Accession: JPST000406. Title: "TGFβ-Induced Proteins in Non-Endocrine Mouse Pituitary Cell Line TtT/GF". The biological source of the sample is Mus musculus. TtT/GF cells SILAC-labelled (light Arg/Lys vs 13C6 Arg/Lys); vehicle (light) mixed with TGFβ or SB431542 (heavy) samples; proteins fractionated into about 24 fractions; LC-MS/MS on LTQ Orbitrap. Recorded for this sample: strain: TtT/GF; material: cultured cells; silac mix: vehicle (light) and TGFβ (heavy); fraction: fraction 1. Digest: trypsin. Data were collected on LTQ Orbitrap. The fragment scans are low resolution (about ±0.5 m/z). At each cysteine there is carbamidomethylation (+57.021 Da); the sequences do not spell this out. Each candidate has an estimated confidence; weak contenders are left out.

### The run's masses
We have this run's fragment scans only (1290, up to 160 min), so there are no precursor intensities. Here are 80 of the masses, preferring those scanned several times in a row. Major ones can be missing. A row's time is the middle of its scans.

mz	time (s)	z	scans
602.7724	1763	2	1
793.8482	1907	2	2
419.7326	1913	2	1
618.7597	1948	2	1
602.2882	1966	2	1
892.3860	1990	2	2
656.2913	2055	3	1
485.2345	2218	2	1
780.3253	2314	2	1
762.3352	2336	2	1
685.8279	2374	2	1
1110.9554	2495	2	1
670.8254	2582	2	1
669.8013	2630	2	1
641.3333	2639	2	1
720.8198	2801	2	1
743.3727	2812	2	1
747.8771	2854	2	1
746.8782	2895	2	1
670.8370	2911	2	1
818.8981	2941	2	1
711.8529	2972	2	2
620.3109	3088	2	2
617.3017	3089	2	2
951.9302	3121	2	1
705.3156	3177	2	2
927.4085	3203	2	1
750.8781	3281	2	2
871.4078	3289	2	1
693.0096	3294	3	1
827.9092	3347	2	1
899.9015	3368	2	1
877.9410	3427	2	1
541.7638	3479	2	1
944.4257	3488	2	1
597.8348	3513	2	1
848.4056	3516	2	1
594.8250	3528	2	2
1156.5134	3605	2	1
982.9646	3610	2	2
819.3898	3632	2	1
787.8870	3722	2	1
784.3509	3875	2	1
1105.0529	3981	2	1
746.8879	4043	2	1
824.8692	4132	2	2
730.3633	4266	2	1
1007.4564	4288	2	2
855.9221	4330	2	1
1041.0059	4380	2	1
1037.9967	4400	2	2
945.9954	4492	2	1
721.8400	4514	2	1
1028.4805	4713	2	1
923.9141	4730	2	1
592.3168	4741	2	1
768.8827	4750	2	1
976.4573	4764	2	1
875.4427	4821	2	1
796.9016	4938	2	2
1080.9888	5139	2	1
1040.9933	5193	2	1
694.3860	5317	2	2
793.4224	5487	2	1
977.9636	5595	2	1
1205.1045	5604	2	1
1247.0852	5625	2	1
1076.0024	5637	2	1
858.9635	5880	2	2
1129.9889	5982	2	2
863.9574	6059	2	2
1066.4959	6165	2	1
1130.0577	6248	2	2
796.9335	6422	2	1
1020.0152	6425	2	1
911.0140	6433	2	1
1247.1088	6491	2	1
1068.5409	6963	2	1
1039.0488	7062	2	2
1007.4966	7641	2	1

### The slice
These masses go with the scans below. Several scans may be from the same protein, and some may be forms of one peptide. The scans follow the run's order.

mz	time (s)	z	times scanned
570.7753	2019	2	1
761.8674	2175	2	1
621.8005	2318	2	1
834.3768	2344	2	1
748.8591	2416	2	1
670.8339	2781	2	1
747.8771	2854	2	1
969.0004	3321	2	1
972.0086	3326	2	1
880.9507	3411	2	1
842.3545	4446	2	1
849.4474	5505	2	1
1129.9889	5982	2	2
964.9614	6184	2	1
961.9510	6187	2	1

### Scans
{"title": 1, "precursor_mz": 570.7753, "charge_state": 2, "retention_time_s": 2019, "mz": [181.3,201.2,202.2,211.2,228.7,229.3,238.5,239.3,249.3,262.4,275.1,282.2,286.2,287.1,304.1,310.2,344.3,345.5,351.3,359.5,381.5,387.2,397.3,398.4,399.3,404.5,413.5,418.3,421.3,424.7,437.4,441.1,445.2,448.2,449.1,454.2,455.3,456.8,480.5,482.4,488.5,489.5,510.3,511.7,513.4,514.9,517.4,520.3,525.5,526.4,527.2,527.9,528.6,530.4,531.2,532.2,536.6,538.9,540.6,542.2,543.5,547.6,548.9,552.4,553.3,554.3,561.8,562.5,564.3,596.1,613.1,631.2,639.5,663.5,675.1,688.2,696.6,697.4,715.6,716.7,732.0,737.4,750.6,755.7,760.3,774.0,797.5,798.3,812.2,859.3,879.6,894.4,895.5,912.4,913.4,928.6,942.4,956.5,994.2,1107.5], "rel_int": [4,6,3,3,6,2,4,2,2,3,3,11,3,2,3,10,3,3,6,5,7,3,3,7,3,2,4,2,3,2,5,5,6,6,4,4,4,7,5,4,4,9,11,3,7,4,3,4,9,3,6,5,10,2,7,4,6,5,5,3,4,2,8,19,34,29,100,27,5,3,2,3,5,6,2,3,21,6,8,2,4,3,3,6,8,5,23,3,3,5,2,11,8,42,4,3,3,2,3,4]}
Top candidate: DLDTGEEVTR(+6.02) - 0.99
From: Tubulin--tyrosine ligase-like protein 12 (Ttll12, Q3UDE2)
Fragment annotation:
181.3  y1
201.2  a2
211.2  b2-H2O
282.2  y2
344.3  b3
445.2  b4
510.3  y4
561.8  precursor-H2O++
631.2  b6
696.6  y6
697.4  y6 iso1
760.3  b7
797.5  y7
798.3  y7 iso1
859.3  b8
894.4  y8-H2O
912.4  y8
913.4  y8 iso1
942.4  b9-H2O

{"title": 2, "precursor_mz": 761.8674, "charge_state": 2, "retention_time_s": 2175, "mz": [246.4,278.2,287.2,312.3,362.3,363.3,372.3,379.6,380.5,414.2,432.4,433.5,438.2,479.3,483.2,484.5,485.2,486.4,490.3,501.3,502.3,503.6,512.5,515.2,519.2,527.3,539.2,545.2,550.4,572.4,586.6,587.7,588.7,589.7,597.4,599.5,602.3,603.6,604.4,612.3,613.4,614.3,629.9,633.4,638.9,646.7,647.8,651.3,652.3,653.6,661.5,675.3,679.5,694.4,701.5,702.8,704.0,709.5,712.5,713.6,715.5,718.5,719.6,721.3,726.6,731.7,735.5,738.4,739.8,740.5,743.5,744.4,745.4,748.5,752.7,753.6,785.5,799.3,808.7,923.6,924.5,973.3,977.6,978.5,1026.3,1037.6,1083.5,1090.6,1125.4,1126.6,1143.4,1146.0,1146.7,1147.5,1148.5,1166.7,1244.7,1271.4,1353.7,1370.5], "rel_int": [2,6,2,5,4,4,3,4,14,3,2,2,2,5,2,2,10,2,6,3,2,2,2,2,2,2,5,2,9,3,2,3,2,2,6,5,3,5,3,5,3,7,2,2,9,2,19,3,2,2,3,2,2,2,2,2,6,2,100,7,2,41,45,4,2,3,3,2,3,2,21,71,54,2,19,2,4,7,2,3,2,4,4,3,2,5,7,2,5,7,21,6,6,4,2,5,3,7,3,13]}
Top candidate: DIQENDEEAVQVK(+6.02) - 0.99
From: 26S proteasome non-ATPase regulatory subunit 11 (Psmd11, Q8BG32)
Fragment annotation:
380.5  y3
479.3  y4
550.4  y5
638.9  y11-H2O++
647.8  y11++
752.7  precursor-H2O++
973.3  b8
1026.3  b9-H2O
1125.4  b10-H2O
1143.4  b10
1271.4  b11
1370.5  b12

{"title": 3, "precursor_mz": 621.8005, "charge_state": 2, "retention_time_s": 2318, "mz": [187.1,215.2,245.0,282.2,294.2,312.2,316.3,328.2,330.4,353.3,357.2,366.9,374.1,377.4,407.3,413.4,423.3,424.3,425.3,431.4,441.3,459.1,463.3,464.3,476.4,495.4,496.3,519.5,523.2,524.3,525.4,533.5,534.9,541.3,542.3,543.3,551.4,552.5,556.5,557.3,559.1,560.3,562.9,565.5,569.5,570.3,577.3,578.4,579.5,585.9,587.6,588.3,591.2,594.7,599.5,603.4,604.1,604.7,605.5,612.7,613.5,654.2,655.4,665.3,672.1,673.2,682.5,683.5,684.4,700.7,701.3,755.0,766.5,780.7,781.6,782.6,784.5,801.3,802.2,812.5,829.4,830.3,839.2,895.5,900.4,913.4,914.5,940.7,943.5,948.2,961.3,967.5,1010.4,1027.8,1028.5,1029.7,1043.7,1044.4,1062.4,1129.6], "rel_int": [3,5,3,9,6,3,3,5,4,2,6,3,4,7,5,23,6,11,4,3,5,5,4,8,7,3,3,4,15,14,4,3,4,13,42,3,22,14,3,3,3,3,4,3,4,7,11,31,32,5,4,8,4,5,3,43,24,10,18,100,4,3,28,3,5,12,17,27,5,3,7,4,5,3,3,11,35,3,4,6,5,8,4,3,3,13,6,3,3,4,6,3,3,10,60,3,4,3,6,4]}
Top candidate: LTDEEIEMTR(+6.02) - 0.99
From: Mitochondrial-processing peptidase subunit alpha (Pmpca, Q9DC61)
Fragment annotation:
187.1  a2
215.2  b2
282.2  y2
312.2  b3-H2O
413.4  y3
542.3  y4
543.3  y4 iso1
560.3  a5
570.3  b5-H2O
588.3  b5
612.7  precursor-H2O++
655.4  y5
683.5  b6-H2O
684.4  b6-H2O iso1
701.3  b6
766.5  y6-H2O
784.5  y6
812.5  b7-H2O
830.3  b7
895.5  y7-H2O
913.4  y7
914.5  y7 iso1
943.5  b8-H2O
1028.5  y8
1062.4  b9
1129.6  y9

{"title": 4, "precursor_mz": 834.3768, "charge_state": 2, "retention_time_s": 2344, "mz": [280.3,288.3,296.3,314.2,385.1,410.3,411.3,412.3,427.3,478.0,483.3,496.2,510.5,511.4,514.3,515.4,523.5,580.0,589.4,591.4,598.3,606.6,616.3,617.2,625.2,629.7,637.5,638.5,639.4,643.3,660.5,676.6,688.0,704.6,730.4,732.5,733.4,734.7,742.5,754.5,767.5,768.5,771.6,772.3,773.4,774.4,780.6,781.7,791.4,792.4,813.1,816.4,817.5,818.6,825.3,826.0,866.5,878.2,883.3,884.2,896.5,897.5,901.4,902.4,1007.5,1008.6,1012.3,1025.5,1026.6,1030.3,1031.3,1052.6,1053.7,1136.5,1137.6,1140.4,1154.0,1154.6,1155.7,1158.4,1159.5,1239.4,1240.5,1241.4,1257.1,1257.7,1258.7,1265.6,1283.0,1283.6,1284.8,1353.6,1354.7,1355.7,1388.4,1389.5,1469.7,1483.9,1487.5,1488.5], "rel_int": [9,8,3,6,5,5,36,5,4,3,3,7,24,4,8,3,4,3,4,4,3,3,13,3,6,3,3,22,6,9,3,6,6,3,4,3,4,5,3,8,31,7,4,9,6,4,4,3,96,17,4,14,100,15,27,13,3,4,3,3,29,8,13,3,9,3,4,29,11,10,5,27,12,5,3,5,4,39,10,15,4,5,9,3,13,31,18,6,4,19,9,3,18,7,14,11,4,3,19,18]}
Top candidate: SPEAEEEEEQVMVR(+6.02) - 0.99
From: Nestin (Nes, Q6P5H2)
Fragment annotation:
280.3  y2
296.3  b3-H2O
314.2  b3
411.3  y3
412.3  y3 iso1
496.2  b5-H2O
510.5  y4
511.4  y4 iso1
514.3  b5
515.4  b5 iso1
625.2  b6-H2O
638.5  y5
639.4  y5 iso1
643.3  b6
742.5  y12++
767.5  y6
768.5  y6 iso1
772.3  b7
773.4  b7 iso1
825.3  precursor-H2O++
883.3  b8-H2O
896.5  y7
897.5  y7 iso1
901.4  b8
902.4  b8 iso1
1007.5  y8-H2O
1025.5  y8
1026.6  y8 iso1
1140.4  b10-H2O
1154.6  y9
1155.7  y9 iso1
1158.4  b10
1159.5  b10 iso1
1240.5  b11-NH3
1241.4  b11-NH3 iso1
1257.7  b11
1258.7  b11 iso1
1265.6  y10-H2O
1283.6  y10
1284.8  y10 iso1
1354.7  y11
1355.7  y11 iso1
1469.7  b13-H2O

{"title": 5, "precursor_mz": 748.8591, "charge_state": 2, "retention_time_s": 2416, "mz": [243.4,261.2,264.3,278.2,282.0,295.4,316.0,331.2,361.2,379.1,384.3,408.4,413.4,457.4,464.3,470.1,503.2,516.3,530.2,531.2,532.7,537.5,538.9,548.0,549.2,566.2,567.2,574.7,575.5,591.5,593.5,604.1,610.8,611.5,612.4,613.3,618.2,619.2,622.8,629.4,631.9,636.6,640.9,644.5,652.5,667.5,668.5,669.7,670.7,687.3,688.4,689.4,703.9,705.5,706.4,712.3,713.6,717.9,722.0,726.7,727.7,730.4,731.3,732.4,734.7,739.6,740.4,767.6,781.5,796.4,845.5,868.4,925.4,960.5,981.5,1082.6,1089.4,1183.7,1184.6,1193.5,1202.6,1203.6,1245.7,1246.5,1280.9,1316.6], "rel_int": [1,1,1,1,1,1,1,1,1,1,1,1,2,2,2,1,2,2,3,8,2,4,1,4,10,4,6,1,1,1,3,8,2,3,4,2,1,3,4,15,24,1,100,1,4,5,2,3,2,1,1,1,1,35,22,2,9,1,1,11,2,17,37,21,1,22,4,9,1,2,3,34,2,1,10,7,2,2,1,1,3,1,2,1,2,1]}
Top candidate: TDPTTLTDDEINR(+6.02) - 0.99
From: C-1-tetrahydrofolate synthase, cytoplasmic (Mthfd1, Q922D8)
Fragment annotation:
537.5  y4
611.5  b6-H2O
629.4  b6
631.9  y11-H2O++
640.9  y11++
652.5  y5
730.4  b7
739.6  precursor-H2O++
767.6  y6
845.5  b8
868.4  y7
981.5  y8
1082.6  y9
1089.4  b10
1183.7  y10
1202.6  b11
1203.6  b11 iso1

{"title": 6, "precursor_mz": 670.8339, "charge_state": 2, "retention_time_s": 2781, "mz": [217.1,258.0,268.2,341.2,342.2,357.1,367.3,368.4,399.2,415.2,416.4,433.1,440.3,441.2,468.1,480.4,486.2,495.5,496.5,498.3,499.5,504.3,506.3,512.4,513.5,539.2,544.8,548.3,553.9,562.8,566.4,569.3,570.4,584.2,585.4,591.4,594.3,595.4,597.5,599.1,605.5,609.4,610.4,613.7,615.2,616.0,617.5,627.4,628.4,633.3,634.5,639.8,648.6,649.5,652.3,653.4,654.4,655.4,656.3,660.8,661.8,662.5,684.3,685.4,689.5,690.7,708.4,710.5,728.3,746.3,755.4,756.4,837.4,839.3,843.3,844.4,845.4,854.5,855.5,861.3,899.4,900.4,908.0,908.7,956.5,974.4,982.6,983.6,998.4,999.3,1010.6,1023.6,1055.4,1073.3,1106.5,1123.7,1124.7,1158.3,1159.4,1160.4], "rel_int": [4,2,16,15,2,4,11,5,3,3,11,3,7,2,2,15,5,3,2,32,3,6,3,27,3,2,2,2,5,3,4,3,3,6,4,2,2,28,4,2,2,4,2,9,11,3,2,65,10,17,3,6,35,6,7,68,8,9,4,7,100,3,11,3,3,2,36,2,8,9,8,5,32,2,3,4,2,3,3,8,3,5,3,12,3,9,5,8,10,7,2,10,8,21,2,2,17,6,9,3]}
Top candidate: TDTDAELDLVSR(+6.02) - 0.99
From: C-1-tetrahydrofolate synthase, cytoplasmic (Mthfd1, Q922D8)
Fragment annotation:
217.1  b2
268.2  y2
367.3  y3
415.2  b4-H2O
433.1  b4
480.4  y4
486.2  b5-H2O
504.3  b5
512.4  y9++
595.4  y5
615.2  b6-H2O
633.3  b6
661.8  precursor-H2O++
708.4  y6
728.3  b7-H2O
746.3  b7
837.4  y7
843.3  b8-H2O
861.3  b8
908.7  y8
956.5  b9-H2O
974.4  b9
1023.6  y9
1124.7  y10

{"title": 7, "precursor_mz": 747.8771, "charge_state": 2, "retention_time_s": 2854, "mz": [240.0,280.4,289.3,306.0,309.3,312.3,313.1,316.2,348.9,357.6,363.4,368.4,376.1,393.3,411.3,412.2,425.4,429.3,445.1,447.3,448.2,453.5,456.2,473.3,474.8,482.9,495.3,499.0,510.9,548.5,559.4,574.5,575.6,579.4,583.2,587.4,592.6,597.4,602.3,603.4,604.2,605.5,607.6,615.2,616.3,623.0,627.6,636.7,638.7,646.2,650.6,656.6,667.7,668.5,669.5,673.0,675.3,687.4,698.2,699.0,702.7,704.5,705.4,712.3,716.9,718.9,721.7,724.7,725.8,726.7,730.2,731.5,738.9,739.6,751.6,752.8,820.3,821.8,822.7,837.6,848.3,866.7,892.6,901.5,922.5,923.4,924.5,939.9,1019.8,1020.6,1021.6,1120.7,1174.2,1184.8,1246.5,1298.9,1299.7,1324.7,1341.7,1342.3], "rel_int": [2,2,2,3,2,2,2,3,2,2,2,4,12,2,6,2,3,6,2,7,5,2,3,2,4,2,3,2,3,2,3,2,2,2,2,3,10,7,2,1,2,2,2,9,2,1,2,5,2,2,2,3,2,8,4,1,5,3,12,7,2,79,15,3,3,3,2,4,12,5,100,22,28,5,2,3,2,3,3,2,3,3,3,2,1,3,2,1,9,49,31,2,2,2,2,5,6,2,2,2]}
Top candidate: VPDYPGDDGSVLVR(+6.02) - 0.99
From: Prostaglandin G/H synthase 1 (Ptgs1, P22437)
Fragment annotation:
312.3  b3
376.1  y7++ or y3-NH3
393.3  y3
447.3  a4
592.6  y11++
698.2  y13++
738.9  precursor-H2O++
923.4  y9
924.5  y9 iso1
1020.6  y10
1021.6  y10 iso1

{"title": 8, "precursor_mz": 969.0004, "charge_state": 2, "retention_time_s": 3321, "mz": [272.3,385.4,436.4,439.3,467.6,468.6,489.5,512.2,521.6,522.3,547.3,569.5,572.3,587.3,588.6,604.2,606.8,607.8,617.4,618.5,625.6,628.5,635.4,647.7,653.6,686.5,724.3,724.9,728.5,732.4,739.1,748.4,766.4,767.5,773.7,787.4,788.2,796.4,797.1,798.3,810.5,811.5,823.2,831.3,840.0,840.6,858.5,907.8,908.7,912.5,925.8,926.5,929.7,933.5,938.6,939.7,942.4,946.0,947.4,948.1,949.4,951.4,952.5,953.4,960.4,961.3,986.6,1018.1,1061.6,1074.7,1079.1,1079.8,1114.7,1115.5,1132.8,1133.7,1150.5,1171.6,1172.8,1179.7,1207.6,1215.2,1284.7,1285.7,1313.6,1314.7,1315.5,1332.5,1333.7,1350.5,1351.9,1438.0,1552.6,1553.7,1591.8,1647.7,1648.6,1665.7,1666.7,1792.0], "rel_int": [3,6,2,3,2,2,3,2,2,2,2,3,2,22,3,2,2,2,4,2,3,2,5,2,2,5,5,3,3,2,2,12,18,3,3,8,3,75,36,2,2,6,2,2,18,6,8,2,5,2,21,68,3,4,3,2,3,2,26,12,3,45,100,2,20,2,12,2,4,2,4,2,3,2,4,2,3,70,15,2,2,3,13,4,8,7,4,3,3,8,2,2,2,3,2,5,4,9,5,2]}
Top candidate: EESPPLIGQQATVSDIPR - 0.99
From: Fibronectin (Fn1, P11276)
Fragment annotation:
272.3  y2
587.3  y5
635.4  b6-H2O
686.5  y6
766.4  b7
767.5  b7 iso1
787.4  y7
796.4  y15++
840.0  y16++
858.5  y8
933.5  b9-H2O
951.4  b9
986.6  y9
1061.6  b10-H2O
1114.7  y10
1115.5  y10 iso1
1150.5  b11
1171.6  y11
1284.7  y12
1285.7  y12 iso1
1350.5  b13
1665.7  b16
1666.7  b16 iso1

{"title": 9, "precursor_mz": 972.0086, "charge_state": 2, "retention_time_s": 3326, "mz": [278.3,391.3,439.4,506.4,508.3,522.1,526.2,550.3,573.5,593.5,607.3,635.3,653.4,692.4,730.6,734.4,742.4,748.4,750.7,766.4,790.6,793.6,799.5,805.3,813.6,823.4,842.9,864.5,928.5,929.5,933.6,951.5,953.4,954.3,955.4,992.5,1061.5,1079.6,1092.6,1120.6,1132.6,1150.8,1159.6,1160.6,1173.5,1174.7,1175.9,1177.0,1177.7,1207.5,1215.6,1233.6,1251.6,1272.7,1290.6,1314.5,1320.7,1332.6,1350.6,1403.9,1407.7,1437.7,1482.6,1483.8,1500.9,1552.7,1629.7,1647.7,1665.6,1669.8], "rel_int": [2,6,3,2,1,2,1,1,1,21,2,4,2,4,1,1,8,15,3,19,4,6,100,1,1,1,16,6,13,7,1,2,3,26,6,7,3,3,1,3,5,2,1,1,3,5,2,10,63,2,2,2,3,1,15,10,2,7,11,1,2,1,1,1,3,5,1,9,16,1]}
Against scan 8, the neutral mass is about 6.02 Da heavier. The peaks in common include scan 8's b7, b9, b13 and b16. Moved by the same mass: that scan's y2 to 278.3, y5 to 593.5, y6 to 692.4, y7 to 793.6, y8 to 864.5.
Top candidate: EESPPLIGQQATVSDIPR(+6.02) - 0.99
From: Fibronectin (Fn1, P11276)
Fragment annotation:
278.3  y2
391.3  y3
522.1  b5-H2O
593.5  y5
635.3  b6-H2O
653.4  b6
692.4  y6
748.4  b7-H2O
766.4  b7
790.6  y15-H2O++
793.6  y7
799.5  y15++
842.9  y16++
864.5  y8
951.5  b9
992.5  y9
1061.5  b10-H2O
1079.6  b10
1120.6  y10
1132.6  b11-H2O
1177.7  y11
1251.6  b12
1290.6  y12
1332.6  b13-H2O
1350.6  b13
1437.7  b14
1500.9  y14
1552.7  b15
1647.7  b16-H2O
1665.6  b16

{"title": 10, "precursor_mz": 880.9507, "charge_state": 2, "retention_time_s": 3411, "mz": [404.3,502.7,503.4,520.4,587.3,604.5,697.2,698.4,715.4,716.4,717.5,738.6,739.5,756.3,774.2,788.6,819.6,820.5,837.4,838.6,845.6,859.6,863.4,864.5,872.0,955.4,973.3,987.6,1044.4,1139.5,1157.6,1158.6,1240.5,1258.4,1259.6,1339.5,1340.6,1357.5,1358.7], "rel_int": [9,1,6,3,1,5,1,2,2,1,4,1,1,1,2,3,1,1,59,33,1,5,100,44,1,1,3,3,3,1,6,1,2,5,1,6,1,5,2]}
Top candidate: TEEDEGLQAALTVPGPK(+6.02) - 0.99
From: Nestin (Nes, Q6P5H2)
Fragment annotation:
404.3  y4
503.4  y5
604.5  y6
717.5  y7
788.6  y8
859.6  y9
973.3  b9
987.6  y10
1044.4  b10
1258.4  b12
1259.6  b12 iso1
1339.5  b13-H2O
1357.5  b13
1358.7  b13 iso1

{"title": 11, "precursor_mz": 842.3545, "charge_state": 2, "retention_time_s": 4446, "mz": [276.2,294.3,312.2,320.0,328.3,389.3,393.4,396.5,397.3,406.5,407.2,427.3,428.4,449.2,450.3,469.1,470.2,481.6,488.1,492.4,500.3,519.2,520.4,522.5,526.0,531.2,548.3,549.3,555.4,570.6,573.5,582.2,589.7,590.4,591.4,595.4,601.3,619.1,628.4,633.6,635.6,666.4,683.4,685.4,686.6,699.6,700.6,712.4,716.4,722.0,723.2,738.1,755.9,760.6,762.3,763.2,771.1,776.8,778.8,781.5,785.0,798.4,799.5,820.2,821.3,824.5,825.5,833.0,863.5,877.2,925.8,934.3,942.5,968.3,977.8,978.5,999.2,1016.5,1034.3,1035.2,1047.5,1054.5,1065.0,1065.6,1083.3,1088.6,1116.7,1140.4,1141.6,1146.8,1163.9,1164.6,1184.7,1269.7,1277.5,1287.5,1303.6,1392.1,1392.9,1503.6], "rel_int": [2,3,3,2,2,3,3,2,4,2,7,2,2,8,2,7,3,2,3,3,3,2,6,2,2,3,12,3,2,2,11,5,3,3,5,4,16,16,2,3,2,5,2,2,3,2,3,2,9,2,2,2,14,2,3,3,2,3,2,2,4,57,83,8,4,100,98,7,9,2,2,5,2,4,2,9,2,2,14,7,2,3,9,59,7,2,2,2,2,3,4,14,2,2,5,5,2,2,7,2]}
Top candidate: MCDLVSDFDGFSER(+6.02) - 0.99
From: Adenylosuccinate synthetase isozyme 2 (Adss2, P46664)
Fragment annotation:
389.3  b3-H2O
397.3  y3
407.2  b3
492.4  a4
520.4  b4
591.4  a5
601.3  y5 or b5-H2O
619.1  b5
716.4  y6
863.5  y7
978.5  y8
1047.5  y9-H2O
1065.6  y9
1140.4  b10
1164.6  y10
1287.5  b11
1503.6  b13

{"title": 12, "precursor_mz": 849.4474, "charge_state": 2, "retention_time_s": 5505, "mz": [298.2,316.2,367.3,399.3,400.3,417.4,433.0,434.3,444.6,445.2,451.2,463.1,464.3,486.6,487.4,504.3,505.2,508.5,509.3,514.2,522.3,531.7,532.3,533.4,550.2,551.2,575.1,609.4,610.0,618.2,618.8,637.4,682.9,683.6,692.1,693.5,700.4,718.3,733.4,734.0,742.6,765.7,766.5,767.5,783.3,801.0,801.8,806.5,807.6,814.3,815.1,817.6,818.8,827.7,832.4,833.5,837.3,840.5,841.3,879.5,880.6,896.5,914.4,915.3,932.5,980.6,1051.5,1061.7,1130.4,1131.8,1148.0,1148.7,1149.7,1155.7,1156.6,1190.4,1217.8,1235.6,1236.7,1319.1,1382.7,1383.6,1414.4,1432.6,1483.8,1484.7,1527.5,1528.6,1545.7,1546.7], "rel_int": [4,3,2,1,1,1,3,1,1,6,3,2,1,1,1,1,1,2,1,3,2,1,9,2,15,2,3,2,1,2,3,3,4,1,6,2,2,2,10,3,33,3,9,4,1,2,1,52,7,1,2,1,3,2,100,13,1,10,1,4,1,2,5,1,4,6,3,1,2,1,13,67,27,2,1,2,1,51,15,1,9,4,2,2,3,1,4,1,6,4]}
Top candidate: DVTFSPATIEEELIK(+6.02) - 0.99
From: Mesencephalic astrocyte-derived neurotrophic factor (Manf, Q9CXI5)
Fragment annotation:
298.2  b3-H2O
316.2  b3
445.2  b4-H2O
532.3  b5-H2O
533.4  b5-H2O iso1
550.2  b5
551.2  b5 iso1
637.4  y5
682.9  y12-H2O++
692.1  y12++
733.4  y13-H2O++
742.6  y13++
766.5  y6
767.5  y6 iso1
840.5  precursor-H2O++
879.5  y7
880.6  y7 iso1
914.4  b9-H2O
915.3  b9-H2O iso1
932.5  b9
980.6  y8
1051.5  y9
1148.7  y10
1149.7  y10 iso1
1235.6  y11
1236.7  y11 iso1
1382.7  y12
1383.6  y12 iso1
1432.6  b13
1483.8  y13
1484.7  y13 iso1
1545.7  b14
1546.7  b14 iso1

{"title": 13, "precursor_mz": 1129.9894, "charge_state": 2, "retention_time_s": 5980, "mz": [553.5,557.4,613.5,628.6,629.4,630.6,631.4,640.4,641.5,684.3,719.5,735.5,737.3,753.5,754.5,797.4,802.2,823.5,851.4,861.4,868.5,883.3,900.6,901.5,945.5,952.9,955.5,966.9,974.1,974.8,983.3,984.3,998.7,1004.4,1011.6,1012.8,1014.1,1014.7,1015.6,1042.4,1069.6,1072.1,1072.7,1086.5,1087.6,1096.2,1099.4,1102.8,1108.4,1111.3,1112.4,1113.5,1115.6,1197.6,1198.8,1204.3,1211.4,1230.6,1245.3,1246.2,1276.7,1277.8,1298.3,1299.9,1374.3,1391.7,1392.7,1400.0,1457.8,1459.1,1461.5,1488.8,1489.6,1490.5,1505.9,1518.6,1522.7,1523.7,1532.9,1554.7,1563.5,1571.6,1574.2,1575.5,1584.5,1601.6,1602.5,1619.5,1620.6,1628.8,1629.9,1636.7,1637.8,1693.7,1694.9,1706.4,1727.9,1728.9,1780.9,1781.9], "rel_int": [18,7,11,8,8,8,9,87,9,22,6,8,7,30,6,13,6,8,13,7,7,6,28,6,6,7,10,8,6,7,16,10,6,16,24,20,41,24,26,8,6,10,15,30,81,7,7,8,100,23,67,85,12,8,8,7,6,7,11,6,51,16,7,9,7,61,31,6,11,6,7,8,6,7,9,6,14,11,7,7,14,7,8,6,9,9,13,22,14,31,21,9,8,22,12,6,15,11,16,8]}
Top candidate: YADESGNMDFDNFISCLVR(+6.02) - 0.99
From: Calpain small subunit 1 (Capns1, O88456)
Fragment annotation:
553.5  y4
640.4  y5
641.5  y5 iso1
719.5  b7-H2O
735.5  y6-H2O
737.3  b7
753.5  y6
754.5  y6 iso1
851.4  b8-NH3
868.5  b8
900.6  y7
901.5  y7 iso1
955.5  y16++
983.3  b9
984.3  b9 iso1
1014.7  y8
1112.4  b10-H2O
1113.5  b10-NH3
1245.3  b11
1246.2  b11 iso1
1276.7  y10
1277.8  y10 iso1
1391.7  y11
1392.7  y11 iso1
1488.8  b13-H2O
1522.7  y12
1523.7  y12 iso1
1601.6  b14-H2O
1602.5  b14-NH3
1636.7  y13
1637.8  y13 iso1
1693.7  y14
1694.9  y14 iso1
1780.9  y15
1781.9  y15 iso1

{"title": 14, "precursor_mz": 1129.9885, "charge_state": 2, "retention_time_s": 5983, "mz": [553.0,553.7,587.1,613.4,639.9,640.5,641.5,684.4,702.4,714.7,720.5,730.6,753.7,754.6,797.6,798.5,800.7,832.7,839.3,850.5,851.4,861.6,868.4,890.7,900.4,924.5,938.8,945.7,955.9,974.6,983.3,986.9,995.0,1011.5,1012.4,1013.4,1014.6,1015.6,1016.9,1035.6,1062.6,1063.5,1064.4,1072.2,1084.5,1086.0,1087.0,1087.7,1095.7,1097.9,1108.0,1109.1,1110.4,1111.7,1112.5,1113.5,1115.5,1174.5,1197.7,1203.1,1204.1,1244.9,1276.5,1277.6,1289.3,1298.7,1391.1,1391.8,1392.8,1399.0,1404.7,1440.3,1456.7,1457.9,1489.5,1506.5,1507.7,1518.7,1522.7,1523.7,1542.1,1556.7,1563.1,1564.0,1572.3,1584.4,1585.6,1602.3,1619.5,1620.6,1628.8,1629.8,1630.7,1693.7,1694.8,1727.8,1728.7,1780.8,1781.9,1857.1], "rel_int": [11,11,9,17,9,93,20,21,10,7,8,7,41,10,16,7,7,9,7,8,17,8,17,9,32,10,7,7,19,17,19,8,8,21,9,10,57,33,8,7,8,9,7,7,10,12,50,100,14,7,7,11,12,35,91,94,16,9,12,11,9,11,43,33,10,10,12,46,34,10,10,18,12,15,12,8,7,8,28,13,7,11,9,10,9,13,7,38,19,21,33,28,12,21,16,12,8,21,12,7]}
The same precursor as scan 13 and at about the same time. Recurring here: scan 13's y6, y7, y8, y10, y11, y12, y14 and y15.
Top candidate: YADESGNMDFDNFISCLVR(+6.02) - 0.99
From: Calpain small subunit 1 (Capns1, O88456)
Fragment annotation:
640.5  y5
641.5  y5 iso1
753.7  y6
754.6  y6 iso1
850.5  b8-H2O
851.4  b8-NH3
868.4  b8
900.4  y7
983.3  b9
1014.6  y8
1015.6  y8 iso1
1112.5  b10-H2O or y9-NH3
1276.5  y10
1277.6  y10 iso1
1391.8  y11
1392.8  y11 iso1
1489.5  b13-NH3
1506.5  b13
1507.7  b13 iso1
1522.7  y12
1523.7  y12 iso1
1619.5  b14
1620.6  b14 iso1
1693.7  y14
1694.8  y14 iso1
1780.8  y15
1781.9  y15 iso1

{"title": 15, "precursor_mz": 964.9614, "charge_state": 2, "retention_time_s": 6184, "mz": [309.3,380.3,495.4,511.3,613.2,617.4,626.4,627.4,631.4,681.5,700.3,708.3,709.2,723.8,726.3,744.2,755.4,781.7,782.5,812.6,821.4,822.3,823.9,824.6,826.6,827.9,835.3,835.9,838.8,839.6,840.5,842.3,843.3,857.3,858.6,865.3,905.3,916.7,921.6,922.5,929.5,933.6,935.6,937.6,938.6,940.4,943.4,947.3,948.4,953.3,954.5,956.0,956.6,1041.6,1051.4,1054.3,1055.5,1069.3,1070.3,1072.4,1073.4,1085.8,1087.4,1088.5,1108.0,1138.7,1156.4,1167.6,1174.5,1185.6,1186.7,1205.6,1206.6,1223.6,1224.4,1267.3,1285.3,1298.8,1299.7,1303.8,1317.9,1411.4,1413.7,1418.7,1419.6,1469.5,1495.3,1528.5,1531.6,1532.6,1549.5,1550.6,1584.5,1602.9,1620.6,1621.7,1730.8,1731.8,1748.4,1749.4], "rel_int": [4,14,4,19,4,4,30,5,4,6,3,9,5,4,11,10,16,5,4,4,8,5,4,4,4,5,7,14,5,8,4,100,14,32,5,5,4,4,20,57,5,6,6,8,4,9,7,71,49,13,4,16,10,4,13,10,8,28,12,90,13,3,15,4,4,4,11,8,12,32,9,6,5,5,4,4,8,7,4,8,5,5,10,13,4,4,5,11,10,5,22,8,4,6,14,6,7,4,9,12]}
Top candidate: SSLLDDLLTESEDMAQR(+6.02) - 0.99
From: Dynamin-1-like protein (Dnm1l, Q8K1M6)
Fragment annotation:
309.3  y2
380.3  y3
511.3  y4
613.2  b6-H2O
626.4  y5
627.4  y5 iso1
631.4  b6
726.3  b7-H2O
744.2  b7
755.4  y6
821.4  y14++
842.3  y7
843.3  y7 iso1
857.3  b8
921.6  y16++
940.4  b9-H2O
953.3  y8-H2O
956.0  precursor-H2O++
1054.3  y9-H2O
1055.5  y9-H2O iso1
1069.3  b10-H2O
1070.3  b10-H2O iso1
1072.4  y9
1073.4  y9 iso1
1087.4  b10
1088.5  b10 iso1
1156.4  b11-H2O
1167.6  y10-H2O
1174.5  b11
1185.6  y10
1186.7  y10 iso1
1298.8  y11
1299.7  y11 iso1
1413.7  y12
1418.7  b13
1419.6  b13 iso1
1528.5  y13
1531.6  b14-H2O
1532.6  b14-H2O iso1
1549.5  b14
1550.6  b14 iso1
1620.6  b15
1621.7  b15 iso1
1730.8  b16-H2O

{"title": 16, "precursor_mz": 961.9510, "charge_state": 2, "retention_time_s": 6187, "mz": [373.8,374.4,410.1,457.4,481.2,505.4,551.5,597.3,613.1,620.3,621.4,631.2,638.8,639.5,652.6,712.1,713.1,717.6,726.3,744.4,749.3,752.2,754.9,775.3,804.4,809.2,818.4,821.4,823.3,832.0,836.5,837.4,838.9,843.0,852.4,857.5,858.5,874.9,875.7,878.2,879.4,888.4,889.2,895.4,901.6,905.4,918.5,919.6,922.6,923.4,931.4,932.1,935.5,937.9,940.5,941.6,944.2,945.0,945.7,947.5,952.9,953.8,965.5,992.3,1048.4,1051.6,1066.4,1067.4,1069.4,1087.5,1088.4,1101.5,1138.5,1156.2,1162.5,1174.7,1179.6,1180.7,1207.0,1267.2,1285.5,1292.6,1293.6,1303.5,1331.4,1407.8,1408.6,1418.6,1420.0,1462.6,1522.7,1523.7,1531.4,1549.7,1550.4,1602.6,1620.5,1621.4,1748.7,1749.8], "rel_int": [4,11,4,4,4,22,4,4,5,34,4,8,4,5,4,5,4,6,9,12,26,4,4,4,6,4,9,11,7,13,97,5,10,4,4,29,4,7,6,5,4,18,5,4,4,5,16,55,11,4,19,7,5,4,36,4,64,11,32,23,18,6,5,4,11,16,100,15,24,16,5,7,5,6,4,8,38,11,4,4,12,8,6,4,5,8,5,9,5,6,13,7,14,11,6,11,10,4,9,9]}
Compared with scan 15, this peptide measures about 6.02 Da lighter. The peaks in common include that scan's b7, b8, b10, b11, b13 and b14. Moved by the same mass: scan 15's y3 to 374.4, y4 to 505.4, y5 to 620.3, y6 to 749.3, y7 to 836.5.
Top candidate: SSLLDDLLTESEDMAQR - 0.99
From: Dynamin-1-like protein (Dnm1l, Q8K1M6)
Fragment annotation:
374.4  y3
505.4  y4
620.3  y5
621.4  y5 iso1
726.3  b7-H2O
744.4  b7
749.3  y6
818.4  y14++ or y7-H2O
836.5  y7
837.4  y7 iso1
857.5  b8
858.5  b8 iso1
918.5  y16++
940.5  b9-H2O
941.6  b9-H2O iso1
947.5  y8-H2O
952.9  precursor-H2O++
965.5  y8
1048.4  y9-H2O
1066.4  y9
1067.4  y9 iso1
1087.5  b10
1088.4  b10 iso1
1162.5  y10-NH3
1174.7  b11
1179.6  y10
1180.7  y10 iso1
1285.5  b12-H2O
1292.6  y11
1293.6  y11 iso1
1303.5  b12
1407.8  y12
1408.6  y12 iso1
1418.6  b13
1522.7  y13
1523.7  y13 iso1
1549.7  b14
1748.7  b16 or y15

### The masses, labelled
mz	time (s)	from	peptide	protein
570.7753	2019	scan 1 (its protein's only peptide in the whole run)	DLDTGEEVTR(+6.02)	Ttll12 (rests on one peptide)
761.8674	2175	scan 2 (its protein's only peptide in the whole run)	DIQENDEEAVQVK(+6.02)	Psmd11 (rests on one peptide)
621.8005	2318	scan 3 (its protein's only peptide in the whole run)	LTDEEIEMTR(+6.02)	Pmpca (rests on one peptide)
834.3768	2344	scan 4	SPEAEEEEEQVMVR(+6.02)	Nes
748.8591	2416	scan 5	TDPTTLTDDEINR(+6.02)	Mthfd1
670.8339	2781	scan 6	TDTDAELDLVSR(+6.02)	Mthfd1
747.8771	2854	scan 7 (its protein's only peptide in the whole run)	VPDYPGDDGSVLVR(+6.02)	Ptgs1 (rests on one peptide)
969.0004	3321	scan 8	EESPPLIGQQATVSDIPR	Fn1
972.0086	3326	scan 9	EESPPLIGQQATVSDIPR(+6.02)	Fn1
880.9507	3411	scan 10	TEEDEGLQAALTVPGPK(+6.02)	Nes
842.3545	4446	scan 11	MCDLVSDFDGFSER(+6.02)	Adss2
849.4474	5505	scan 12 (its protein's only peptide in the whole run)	DVTFSPATIEEELIK(+6.02)	Manf (rests on one peptide)
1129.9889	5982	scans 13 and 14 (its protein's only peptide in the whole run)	YADESGNMDFDNFISCLVR(+6.02)	Capns1 (rests on one peptide)
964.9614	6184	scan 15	SSLLDDLLTESEDMAQR(+6.02)	Dnm1l
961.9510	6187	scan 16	SSLLDDLLTESEDMAQR	Dnm1l

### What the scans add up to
- Scans 4 and 10: 2 peptides of Nestin (Nes, Q6P5H2). These scans cover residues 963-976 and 1459-1475 of its 1864 residues.
- Scans 5 and 6: 2 peptides of C-1-tetrahydrofolate synthase, cytoplasmic (Mthfd1, Q922D8). These scans cover residues 505-517 and 761-772 of its 935 residues.